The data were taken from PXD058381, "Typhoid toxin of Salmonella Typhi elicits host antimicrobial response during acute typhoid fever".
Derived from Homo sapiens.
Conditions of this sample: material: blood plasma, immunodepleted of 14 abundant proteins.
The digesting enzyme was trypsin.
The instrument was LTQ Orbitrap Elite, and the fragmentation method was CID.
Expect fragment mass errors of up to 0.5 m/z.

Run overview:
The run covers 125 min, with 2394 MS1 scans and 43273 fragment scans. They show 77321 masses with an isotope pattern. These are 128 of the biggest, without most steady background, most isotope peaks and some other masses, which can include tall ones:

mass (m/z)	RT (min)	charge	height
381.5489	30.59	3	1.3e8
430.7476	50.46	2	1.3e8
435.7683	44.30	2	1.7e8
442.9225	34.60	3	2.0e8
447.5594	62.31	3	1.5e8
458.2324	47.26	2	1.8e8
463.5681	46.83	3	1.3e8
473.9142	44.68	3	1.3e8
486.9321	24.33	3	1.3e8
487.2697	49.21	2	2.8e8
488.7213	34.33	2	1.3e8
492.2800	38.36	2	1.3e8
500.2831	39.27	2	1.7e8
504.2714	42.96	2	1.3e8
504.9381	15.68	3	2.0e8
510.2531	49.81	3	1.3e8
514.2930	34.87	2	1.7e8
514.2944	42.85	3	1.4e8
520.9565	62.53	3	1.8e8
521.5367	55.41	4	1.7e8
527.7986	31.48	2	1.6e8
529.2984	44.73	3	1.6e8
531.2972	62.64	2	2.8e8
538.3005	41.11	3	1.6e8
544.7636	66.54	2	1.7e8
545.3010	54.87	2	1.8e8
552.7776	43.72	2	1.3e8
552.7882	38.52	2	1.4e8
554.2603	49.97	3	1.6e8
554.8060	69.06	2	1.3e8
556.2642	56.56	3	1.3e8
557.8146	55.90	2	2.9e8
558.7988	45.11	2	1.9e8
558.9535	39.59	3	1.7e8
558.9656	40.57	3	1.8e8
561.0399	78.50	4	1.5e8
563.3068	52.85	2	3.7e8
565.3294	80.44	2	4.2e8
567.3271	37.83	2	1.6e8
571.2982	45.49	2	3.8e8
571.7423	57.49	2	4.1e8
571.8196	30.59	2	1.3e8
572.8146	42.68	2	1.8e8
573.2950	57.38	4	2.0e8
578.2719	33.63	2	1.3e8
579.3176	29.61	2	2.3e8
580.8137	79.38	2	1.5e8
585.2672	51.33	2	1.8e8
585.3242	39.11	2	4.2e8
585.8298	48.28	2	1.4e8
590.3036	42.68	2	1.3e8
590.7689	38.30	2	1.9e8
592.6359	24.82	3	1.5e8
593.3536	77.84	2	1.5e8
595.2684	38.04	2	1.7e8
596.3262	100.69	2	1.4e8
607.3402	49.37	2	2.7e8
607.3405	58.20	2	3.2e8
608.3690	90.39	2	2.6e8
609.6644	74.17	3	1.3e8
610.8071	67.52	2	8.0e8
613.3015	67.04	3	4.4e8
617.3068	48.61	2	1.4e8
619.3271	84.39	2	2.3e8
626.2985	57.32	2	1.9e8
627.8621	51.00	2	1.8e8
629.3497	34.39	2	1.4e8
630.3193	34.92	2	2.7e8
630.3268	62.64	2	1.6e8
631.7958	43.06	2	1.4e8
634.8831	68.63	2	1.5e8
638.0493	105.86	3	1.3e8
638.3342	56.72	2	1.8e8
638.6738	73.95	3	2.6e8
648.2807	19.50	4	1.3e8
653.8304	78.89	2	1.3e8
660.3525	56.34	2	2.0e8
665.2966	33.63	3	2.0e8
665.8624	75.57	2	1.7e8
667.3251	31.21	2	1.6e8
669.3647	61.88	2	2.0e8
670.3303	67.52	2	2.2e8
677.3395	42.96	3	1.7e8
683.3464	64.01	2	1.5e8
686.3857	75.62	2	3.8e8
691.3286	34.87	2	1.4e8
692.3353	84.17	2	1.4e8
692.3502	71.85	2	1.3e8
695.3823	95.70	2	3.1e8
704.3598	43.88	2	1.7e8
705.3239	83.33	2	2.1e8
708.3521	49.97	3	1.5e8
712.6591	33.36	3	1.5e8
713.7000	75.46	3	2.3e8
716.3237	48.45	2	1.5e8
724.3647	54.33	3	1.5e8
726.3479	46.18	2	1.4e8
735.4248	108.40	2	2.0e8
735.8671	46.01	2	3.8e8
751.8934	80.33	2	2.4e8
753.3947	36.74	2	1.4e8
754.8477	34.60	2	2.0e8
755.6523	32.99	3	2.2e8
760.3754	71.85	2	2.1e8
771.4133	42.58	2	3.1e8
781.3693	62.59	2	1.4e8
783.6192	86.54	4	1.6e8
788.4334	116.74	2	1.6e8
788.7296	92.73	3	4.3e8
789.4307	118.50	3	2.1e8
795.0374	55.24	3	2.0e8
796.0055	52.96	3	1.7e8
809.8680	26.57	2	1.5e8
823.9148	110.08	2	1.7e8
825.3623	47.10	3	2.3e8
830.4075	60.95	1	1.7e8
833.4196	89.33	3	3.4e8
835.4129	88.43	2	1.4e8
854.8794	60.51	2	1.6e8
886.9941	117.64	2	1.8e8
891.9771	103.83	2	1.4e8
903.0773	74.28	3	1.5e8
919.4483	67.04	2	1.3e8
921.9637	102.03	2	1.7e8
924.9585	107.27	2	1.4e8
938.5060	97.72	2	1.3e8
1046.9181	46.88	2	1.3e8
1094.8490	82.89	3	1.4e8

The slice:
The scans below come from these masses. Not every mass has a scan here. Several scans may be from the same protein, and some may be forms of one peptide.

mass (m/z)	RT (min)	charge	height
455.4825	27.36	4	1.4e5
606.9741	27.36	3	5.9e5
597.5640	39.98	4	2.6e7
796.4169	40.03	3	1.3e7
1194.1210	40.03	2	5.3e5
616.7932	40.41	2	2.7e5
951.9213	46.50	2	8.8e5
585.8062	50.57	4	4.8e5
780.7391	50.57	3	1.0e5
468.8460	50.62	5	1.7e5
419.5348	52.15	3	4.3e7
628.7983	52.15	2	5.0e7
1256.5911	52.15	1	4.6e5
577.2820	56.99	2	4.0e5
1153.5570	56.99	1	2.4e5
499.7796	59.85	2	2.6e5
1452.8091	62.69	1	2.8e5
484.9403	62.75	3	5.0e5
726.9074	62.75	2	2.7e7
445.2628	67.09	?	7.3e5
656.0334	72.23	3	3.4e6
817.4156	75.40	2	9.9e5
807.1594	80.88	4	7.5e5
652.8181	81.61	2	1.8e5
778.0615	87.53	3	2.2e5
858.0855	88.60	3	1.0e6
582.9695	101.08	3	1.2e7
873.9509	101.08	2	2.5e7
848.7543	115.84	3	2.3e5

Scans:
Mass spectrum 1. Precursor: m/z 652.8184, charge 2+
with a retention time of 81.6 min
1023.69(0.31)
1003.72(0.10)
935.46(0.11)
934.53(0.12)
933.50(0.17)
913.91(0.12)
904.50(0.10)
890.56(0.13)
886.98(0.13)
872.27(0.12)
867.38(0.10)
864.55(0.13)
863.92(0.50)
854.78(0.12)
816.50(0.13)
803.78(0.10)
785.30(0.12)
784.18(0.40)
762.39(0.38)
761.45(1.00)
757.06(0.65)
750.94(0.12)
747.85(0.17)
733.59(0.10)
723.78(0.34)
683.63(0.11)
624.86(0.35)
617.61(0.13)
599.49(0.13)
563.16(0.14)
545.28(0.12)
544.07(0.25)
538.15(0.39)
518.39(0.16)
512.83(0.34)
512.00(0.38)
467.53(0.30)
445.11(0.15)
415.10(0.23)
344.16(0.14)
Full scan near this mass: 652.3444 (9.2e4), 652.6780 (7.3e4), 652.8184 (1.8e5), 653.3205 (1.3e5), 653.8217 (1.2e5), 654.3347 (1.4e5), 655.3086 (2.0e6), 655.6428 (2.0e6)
Top hit: no peptide assigned

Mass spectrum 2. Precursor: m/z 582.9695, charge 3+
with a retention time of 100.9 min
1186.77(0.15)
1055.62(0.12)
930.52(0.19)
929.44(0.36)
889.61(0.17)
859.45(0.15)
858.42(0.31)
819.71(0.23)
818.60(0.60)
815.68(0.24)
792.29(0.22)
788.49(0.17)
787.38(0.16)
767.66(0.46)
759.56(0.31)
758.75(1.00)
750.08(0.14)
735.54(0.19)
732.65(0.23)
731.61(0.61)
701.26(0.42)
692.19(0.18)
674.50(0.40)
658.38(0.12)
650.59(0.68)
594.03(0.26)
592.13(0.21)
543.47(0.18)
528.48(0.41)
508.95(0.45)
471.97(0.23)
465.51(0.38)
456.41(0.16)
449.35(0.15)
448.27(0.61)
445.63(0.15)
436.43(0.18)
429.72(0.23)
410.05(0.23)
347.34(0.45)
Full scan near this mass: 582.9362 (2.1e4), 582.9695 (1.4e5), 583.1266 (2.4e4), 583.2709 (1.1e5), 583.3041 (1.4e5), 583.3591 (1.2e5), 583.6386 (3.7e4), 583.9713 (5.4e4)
Top hit: VNWEEEAASGLLTSLK
ID confidence: high
Peak identities:
347.34 y(3)
410.05 y(8)++
429.72 b(7)++
436.43 y(9)-H2O++
445.63 y(9)++
448.27 y(4)
449.35 y(4) 13C
456.41 b(8)-H2O++
465.51 b(8)++
471.97 y(10)-H2O++
508.95 b(9)++
528.48 b(10)-H2O++
543.47 y(5)-H2O
594.03 b(11)++
650.59 b(12)++
658.38 b(5)
674.50 y(6)
701.26 b(13)++
731.61 y(7)
732.65 y(7) 13C
735.54 b(14)-H2O++
767.66 y(14)++
787.38 b(6)
815.68 y(15)-H2O++
818.60 y(8)
819.71 y(8) 13C
858.42 b(7)
859.45 b(7) 13C
889.61 y(9)
929.44 b(8)
930.52 b(8) 13C

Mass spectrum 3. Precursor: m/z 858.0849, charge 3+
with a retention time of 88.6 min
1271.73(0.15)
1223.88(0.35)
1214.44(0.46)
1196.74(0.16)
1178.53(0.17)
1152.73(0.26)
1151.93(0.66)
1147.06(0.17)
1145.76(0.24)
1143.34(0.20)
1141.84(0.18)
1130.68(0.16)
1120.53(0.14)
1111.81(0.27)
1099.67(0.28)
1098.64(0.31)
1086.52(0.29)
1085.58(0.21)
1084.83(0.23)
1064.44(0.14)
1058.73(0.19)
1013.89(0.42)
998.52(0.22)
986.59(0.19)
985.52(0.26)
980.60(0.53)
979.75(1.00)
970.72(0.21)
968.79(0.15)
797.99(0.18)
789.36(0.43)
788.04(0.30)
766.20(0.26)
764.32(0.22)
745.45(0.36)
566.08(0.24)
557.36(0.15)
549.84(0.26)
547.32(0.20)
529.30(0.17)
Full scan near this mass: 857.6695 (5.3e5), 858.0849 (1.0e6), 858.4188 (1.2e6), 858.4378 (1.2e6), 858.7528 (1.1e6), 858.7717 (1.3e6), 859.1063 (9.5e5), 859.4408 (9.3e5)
Top hit: [+27.9949]-GMTRPLSTLISSSQSC[+57.0215]QYTLDAK
ID confidence: very low
Peak identities:
529.30 y(5)-H2O
547.32 y(5)
549.84 b(10)++
788.04 b(15)++
985.52 b(9)
986.59 b(9) 13C
998.52 y(8)
1013.89 b(18)++
1064.44 b(19)++
1098.64 b(10)
1111.81 b(20)-H2O++
1120.53 b(20)++
1178.53 y(21)++ or b(21)++

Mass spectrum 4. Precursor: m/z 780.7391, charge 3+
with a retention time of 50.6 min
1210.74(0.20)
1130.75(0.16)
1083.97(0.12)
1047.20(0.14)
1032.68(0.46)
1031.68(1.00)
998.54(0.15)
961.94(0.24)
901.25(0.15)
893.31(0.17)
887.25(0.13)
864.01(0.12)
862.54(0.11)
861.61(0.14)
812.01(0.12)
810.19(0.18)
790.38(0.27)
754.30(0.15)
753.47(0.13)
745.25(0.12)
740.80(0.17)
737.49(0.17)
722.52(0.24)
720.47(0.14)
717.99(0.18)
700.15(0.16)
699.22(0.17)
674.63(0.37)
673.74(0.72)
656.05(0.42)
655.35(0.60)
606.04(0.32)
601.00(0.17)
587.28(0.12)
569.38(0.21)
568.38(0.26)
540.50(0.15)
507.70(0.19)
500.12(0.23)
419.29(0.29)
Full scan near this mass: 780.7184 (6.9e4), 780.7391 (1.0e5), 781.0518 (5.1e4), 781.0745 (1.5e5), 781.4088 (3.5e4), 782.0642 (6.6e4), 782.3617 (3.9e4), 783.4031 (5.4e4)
Top hit: RQLGLPGPPDVPDHAAYHPFR
ID confidence: high
Peak identities:
419.29 y(3)
500.12 y(8)++
540.50 y(14)+++ or a(5)
568.38 b(5)
606.04 y(10)++
655.35 y(11)++
673.74 b(19)+++
722.52 b(7)
740.80 b(14)++
790.38 y(6)
810.19 y(14)++
861.61 y(7)
887.25 y(16)++
893.31 b(17)++
998.54 y(8)
1031.68 b(10)
1032.68 b(10) 13C
1130.75 b(11)
1210.74 y(10)

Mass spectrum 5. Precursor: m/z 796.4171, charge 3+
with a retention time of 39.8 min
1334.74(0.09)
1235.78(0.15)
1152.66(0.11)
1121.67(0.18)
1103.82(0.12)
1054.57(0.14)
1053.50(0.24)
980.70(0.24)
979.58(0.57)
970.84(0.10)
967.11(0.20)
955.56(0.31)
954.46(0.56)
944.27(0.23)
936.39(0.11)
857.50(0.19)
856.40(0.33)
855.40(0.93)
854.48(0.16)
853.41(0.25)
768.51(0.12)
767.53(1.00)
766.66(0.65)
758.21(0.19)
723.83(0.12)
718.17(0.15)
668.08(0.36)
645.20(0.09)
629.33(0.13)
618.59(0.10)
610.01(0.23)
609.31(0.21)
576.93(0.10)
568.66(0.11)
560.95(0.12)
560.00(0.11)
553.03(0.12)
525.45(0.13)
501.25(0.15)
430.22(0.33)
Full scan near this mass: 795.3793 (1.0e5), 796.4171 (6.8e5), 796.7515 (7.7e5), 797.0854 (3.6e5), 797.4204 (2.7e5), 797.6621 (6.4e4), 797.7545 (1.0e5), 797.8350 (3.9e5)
Top hit: NILDRQDPPSVVVTSHQAPGEK
ID confidence: high
Peak identities:
430.22 y(4)
501.25 y(5)
525.45 b(9)++
576.93 y(11)++
609.31 b(11)-H2O++
618.59 b(11)++
629.33 y(6)
668.08 b(12)++
766.66 y(15)++
853.41 y(8)
854.48 y(8) 13C
855.40 b(7)
856.40 b(7) 13C
936.39 y(9)-H2O
944.27 b(17)++
954.46 y(9)
955.56 y(9) 13C
979.58 b(18)++
1053.50 y(10)
1054.57 y(10) 13C
1152.66 y(11)
1334.74 b(12)

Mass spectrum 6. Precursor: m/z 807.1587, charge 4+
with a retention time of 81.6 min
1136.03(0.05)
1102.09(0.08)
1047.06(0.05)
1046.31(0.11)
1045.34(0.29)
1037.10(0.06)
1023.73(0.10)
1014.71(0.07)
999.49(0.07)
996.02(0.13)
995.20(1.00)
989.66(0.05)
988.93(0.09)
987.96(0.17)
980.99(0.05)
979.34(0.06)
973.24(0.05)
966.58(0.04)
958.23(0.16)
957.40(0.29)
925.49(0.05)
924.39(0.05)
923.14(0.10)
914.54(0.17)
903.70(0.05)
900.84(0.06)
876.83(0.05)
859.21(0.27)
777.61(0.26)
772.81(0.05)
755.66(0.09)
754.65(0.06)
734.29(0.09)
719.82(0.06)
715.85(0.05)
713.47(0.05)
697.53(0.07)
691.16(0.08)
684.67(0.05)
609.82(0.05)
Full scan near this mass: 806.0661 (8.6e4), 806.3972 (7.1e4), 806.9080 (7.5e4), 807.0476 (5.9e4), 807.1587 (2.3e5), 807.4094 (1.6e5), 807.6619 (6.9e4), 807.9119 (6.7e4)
Top hit: LELELRPTGEIEQYSVSATYELQREDR via the M+1 peak
ID confidence: medium
Next best: LELELRPTGEIEQYSVSATYELQ[+0.9840]REDR (very low)
Peak identities for the leading candidate:
691.16 b(12)++
777.61 y(13)++
859.21 y(14)++
923.14 y(15)++
957.40 y(24)+++
995.20 y(25)+++

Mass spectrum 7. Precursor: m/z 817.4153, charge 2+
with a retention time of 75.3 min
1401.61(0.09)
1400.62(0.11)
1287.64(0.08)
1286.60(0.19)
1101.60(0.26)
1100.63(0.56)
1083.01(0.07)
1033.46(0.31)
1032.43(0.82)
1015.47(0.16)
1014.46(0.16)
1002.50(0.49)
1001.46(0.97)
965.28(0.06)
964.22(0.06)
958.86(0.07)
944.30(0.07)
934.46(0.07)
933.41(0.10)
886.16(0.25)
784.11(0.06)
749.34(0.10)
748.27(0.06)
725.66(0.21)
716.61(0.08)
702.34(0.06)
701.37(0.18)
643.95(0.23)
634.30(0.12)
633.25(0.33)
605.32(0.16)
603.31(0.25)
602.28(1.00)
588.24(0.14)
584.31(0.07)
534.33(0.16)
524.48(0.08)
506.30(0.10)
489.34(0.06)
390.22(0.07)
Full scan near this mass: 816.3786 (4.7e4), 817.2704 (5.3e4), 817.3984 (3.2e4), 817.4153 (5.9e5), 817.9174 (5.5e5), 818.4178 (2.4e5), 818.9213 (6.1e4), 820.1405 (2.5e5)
Top hit: ALYWVN[+0.9840]GQVPDGVSK
ID confidence: high
Peak identities:
390.22 y(4)
506.30 a(4)
534.33 b(4)
584.31 y(6)-H2O
602.28 y(6)
603.31 y(6) 13C
605.32 a(5)
633.25 b(5)
634.30 b(5) 13C
643.95 y(12)++
701.37 y(7)
702.34 y(7) 13C
725.66 y(13)++
748.27 b(6)
933.41 b(8)
934.46 b(8) 13C
1001.46 y(10)
1002.50 y(10) 13C
1014.46 b(9)-H2O
1032.43 b(9)
1033.46 b(9) 13C
1100.63 y(11)
1101.60 y(11) 13C
1286.60 y(12)
1287.64 y(12) 13C
1400.62 b(13)
1401.61 b(13) 13C

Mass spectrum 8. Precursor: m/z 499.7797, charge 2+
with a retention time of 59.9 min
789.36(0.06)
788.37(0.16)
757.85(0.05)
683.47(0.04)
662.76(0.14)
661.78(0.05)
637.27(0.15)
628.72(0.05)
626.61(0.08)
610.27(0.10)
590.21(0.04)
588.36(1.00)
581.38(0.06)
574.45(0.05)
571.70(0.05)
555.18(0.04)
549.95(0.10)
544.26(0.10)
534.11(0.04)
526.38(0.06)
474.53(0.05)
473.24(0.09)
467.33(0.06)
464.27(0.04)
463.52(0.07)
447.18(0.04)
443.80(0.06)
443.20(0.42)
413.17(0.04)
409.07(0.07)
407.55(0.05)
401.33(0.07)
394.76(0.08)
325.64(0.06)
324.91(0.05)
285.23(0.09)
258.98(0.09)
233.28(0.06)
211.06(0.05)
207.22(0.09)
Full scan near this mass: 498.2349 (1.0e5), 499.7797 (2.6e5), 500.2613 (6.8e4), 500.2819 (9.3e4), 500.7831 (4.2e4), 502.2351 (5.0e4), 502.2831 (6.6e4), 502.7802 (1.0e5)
Top hit: LPSLDPASAK
ID confidence: medium
Peak identities:
211.06 b(2)
394.76 y(8)++
443.20 y(9)++
473.24 y(5)
526.38 b(5)
588.36 y(6)
683.47 y(7)-H2O
788.37 y(8)
789.36 y(8) 13C

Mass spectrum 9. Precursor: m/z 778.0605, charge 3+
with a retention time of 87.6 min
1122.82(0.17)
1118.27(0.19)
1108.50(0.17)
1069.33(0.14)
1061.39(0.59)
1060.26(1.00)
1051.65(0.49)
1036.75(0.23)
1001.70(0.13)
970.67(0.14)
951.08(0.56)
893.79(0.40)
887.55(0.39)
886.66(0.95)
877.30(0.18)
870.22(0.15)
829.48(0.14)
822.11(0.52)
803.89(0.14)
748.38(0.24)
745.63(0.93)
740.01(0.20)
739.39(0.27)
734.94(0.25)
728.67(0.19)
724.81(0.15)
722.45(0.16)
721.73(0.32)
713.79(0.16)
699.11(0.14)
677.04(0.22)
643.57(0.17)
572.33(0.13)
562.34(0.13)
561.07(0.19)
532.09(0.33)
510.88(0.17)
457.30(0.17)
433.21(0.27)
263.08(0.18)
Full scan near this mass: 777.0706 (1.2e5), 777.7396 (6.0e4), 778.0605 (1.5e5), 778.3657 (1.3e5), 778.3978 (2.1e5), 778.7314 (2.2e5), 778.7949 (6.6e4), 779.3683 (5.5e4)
Top hit: VNW[+31.9898]EEEAASGLLTSLKDNVPK
ID confidence: low
Peak identities:
457.30 y(4)
561.07 b(4)
572.33 y(5)
721.73 y(14)++
748.38 y(15)-H2O++
822.11 y(16)++
886.66 y(17)++
951.08 y(18)++
1001.70 y(9)
1060.26 y(19)++

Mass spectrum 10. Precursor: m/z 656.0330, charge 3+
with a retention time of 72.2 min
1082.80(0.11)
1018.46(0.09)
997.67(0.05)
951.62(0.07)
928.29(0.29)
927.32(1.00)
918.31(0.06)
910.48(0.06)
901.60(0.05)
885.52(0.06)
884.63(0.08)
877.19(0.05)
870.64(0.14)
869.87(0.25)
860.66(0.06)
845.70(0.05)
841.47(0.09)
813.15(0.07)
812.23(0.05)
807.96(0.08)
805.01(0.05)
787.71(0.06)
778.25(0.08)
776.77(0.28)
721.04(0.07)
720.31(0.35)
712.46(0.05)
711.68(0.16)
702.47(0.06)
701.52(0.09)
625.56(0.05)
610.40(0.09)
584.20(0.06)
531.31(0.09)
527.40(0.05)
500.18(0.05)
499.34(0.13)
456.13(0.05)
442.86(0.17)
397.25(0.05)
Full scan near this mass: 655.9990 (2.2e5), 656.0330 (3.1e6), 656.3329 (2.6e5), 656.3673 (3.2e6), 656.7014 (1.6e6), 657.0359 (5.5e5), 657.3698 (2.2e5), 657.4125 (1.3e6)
Top hit: LNGEIQ[+0.9840]ALELPQKAEALK
ID confidence: medium
Next best: LN[+0.9840]GEIQALELPQKAEALK (very low)
The doubt is over which residue is modified.
Peak identities for the leading candidate:
397.25 b(4)-NH3
442.86 y(8)++
499.34 y(9)++ or a(5)
527.40 b(5)
531.31 y(5)
711.68 y(13)-H2O++
720.31 y(13)++
787.71 y(7)
841.47 y(15)++
869.87 y(16)++
884.63 y(8)
927.32 y(17)++
951.62 b(9)-H2O
997.67 y(9)
1082.80 b(10)

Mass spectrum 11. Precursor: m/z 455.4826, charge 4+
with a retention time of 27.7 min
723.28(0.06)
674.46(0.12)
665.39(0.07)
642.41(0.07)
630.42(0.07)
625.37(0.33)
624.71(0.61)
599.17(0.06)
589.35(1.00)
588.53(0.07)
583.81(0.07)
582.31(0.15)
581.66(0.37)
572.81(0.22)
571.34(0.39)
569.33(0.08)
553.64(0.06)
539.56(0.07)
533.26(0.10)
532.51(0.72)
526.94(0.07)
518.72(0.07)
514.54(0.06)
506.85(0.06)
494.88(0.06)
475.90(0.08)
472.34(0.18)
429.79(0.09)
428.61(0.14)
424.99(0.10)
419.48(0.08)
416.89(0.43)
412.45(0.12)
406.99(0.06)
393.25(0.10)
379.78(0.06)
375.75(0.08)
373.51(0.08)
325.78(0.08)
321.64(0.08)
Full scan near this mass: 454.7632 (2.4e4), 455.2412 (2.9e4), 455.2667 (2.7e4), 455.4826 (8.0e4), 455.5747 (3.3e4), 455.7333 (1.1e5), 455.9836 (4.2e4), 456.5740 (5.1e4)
Top hit: KITEVALM[+15.9949]GHLSC[+57.0215]DTK
ID confidence: fairly high
Peak identities:
393.25 y(10)+++
416.89 y(11)+++
472.34 b(4)
532.51 y(9)++
571.34 b(5)
589.35 y(10)++
624.71 y(11)++
642.41 b(6)
674.46 y(12)++
723.28 y(6)

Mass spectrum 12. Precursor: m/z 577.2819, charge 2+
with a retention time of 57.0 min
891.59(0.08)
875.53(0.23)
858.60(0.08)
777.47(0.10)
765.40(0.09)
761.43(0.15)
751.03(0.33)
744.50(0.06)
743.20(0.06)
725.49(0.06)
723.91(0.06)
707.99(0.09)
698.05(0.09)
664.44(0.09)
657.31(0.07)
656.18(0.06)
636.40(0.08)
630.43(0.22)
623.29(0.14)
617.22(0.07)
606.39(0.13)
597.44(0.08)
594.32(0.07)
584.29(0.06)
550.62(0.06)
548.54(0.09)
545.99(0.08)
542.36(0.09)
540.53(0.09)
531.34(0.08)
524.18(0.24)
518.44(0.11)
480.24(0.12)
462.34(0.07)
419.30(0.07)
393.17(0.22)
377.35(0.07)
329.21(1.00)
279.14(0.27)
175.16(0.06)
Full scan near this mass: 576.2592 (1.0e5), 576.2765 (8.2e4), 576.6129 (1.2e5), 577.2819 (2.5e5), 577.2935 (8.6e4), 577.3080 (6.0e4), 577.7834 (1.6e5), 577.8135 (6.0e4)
Top hit: LQSTTVMNPY
ID confidence: high
Peak identities:
279.14 y(2)
329.21 b(3)
393.17 y(3)
524.18 y(4)
531.34 b(5)
623.29 y(5)
630.43 b(6)
744.50 b(7)-NH3
761.43 b(7)
875.53 b(8)

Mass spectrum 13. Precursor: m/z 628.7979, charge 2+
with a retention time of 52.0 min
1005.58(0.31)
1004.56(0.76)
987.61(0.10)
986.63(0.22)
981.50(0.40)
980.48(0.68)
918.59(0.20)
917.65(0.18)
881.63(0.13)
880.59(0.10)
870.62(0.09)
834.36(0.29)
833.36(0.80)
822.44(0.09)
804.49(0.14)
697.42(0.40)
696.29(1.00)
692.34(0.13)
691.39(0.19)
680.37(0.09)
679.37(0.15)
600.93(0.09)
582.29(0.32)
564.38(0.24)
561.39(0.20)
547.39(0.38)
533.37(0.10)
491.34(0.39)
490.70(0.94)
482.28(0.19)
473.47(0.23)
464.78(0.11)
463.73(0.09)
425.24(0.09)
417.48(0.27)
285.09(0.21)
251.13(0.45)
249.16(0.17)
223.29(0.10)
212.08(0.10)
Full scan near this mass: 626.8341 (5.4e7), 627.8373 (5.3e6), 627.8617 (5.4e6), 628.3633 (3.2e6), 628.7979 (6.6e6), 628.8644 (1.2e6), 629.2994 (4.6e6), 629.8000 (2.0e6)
Top hit: YIFHNFMER
ID confidence: high
Peak identities:
249.16 a(2)
417.48 y(6)++
490.70 y(7)++
547.39 y(8)++
561.39 b(4)
582.29 y(4)
696.29 y(5)
697.42 y(5) 13C
804.49 b(6)-H2O
822.44 b(6)
833.36 y(6)
834.36 y(6) 13C
980.48 y(7)
981.50 y(7) 13C

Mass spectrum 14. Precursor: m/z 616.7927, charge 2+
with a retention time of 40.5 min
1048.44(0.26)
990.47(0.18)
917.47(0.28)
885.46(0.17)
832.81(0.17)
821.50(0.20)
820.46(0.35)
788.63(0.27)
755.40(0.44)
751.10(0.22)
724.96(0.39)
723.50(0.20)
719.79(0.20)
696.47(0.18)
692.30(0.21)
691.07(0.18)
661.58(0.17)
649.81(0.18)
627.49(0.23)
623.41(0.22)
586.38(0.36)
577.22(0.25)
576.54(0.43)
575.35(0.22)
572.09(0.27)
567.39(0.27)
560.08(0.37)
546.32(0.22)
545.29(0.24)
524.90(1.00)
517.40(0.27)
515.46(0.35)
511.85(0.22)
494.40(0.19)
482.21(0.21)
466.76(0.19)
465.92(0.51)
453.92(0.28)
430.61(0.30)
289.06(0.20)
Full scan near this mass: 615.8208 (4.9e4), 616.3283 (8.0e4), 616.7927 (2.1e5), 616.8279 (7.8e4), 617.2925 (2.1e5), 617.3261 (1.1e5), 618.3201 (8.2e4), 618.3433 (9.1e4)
Top hit: ALMGHLSC[+57.0215]DTK
ID confidence: high
Peak identities:
524.90 y(9)++
623.41 b(6)
692.30 b(7)-H2O
723.50 y(6)
917.47 y(8)
1048.44 y(9)

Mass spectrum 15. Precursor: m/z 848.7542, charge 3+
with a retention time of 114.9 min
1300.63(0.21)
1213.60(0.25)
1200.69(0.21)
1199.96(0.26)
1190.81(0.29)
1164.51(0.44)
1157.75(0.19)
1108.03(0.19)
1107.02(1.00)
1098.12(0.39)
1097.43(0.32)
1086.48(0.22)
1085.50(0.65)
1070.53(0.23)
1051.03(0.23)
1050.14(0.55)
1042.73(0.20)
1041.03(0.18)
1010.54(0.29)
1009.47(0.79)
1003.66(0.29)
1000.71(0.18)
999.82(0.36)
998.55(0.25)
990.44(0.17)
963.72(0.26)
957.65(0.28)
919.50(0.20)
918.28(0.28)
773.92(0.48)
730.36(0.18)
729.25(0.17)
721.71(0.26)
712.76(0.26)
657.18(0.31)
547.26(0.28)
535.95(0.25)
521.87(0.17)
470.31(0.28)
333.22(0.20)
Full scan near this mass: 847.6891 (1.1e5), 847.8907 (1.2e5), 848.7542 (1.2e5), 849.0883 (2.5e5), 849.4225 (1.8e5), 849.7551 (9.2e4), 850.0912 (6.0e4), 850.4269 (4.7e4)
Top hit: GMTRPLSTLISSSQSC[+57.0215]QYTLDAK
ID confidence: high
Peak identities:
333.22 y(3)
535.95 b(10)++
547.26 y(5)
730.36 b(14)++
773.92 b(15)++
918.28 b(17)++
957.65 b(9)
990.44 b(18)-H2O++
998.55 y(8)
999.82 b(18)++
1041.03 b(19)-H2O++ or y(19)-H2O++
1042.73 a(10)
1050.14 y(19)++ or b(19)++
1070.53 b(10)
1085.50 y(9)
1086.48 y(9) 13C
1107.02 b(20)++
1157.75 b(11)
1164.51 b(21)++
1190.81 b(22)-H2O++
1199.96 b(22)++
1213.60 y(10)
1300.63 y(11)

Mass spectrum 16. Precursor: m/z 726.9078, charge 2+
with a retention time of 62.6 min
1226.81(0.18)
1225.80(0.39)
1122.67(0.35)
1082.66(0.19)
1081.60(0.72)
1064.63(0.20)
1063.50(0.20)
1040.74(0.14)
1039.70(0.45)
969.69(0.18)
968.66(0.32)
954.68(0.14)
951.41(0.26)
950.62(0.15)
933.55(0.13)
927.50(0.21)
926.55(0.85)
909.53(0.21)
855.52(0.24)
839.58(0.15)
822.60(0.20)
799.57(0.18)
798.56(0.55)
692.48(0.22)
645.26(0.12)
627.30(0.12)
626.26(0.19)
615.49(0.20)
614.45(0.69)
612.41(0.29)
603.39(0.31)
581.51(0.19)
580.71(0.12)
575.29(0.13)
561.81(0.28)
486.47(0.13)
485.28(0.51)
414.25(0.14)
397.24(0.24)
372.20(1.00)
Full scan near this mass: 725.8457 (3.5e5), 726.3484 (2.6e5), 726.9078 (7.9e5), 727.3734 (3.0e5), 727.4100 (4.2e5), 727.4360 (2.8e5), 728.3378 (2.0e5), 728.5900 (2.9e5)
Top hit: LNGEIQALELPQK
ID confidence: high
Peak identities:
372.20 y(3)
397.24 b(4)-NH3
414.25 b(4)
485.28 y(4)
486.47 y(4) 13C
614.45 y(5)
615.49 y(5) 13C
798.56 y(7)
799.57 y(7) 13C
822.60 b(8)-NH3
839.58 b(8)
909.53 y(8)-NH3
926.55 y(8)
927.50 y(8) 13C
950.62 b(9)-H2O
951.41 b(9)-NH3
968.66 b(9)
969.69 b(9) 13C
1039.70 y(9)
1040.74 y(9) 13C
1081.60 b(10)
1082.66 b(10) 13C
1225.80 y(11)
1226.81 y(11) 13C

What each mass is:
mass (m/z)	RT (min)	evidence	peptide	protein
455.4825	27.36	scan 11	KITEVALM[+15.9949]GHLSC[+57.0215]DTK	APOB
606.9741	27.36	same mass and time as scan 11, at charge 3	KITEVALM[+15.9949]GHLSC[+57.0215]DTK	APOB
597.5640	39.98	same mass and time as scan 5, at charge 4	NILDRQDPPSVVVTSHQAPGEK	AZGP1
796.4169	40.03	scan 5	NILDRQDPPSVVVTSHQAPGEK	AZGP1
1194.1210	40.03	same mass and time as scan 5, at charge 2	NILDRQDPPSVVVTSHQAPGEK	AZGP1
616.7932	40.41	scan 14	ALMGHLSC[+57.0215]DTK	APOB
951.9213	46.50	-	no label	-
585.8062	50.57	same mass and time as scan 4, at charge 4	RQLGLPGPPDVPDHAAYHPFR	ITIH4
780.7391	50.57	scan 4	RQLGLPGPPDVPDHAAYHPFR	ITIH4
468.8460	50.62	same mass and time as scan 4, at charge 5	RQLGLPGPPDVPDHAAYHPFR	ITIH4
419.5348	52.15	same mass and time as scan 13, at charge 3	YIFHNFMER	ITIH4
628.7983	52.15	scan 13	YIFHNFMER	ITIH4
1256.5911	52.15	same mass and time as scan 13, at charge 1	YIFHNFMER	ITIH4
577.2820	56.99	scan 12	LQSTTVMNPY	APOB
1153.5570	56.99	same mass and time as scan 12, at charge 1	LQSTTVMNPY	APOB
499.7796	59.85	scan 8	LPSLDPASAK (uncertain)	APOB, if the peptide is right
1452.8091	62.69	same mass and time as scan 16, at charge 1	LNGEIQALELPQK	APOB
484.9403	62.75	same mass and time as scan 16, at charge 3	LNGEIQALELPQK	APOB
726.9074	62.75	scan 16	LNGEIQALELPQK	APOB
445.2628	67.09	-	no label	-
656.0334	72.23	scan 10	LNGEIQ[+0.9840]ALELPQKAEALK (site uncertain)	APOB
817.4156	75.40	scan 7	ALYWVN[+0.9840]GQVPDGVSK	APOB
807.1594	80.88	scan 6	LELELRPTGEIEQYSVSATYELQREDR via the M+1 peak (modification uncertain)	APOB
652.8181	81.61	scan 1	no label	-
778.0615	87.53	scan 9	VNW[+31.9898]EEEAASGLLTSLKDNVPK (only a guess)	APOB, if the peptide is right
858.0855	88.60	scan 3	[+27.9949]-GMTRPLSTLISSSQSC[+57.0215]QYTLDAK (only a guess)	APOB, if the peptide is right
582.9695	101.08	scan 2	VNWEEEAASGLLTSLK	APOB
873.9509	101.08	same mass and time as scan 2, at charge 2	VNWEEEAASGLLTSLK	APOB
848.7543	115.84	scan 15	GMTRPLSTLISSSQSC[+57.0215]QYTLDAK	APOB

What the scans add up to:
- Scans 2, 6, 7, 10, 11, 12, 14, 15 and 16: 9 peptides of Apolipoprotein B-100 (APOB, P04114). These scans cover residues 230-252, 718-732, 1001-1027, 1100-1115, 2450-2467, 4056-4071 and 4542-4551 of its 4563 residues. Scans 3, 8 and 9 may belong here too.
- Scans 4 and 13: 2 peptides of Inter-alpha-trypsin inhibitor heavy chain H4 (ITIH4, Q14624). These scans cover residues 538-546 and 668-688 of its 930 residues.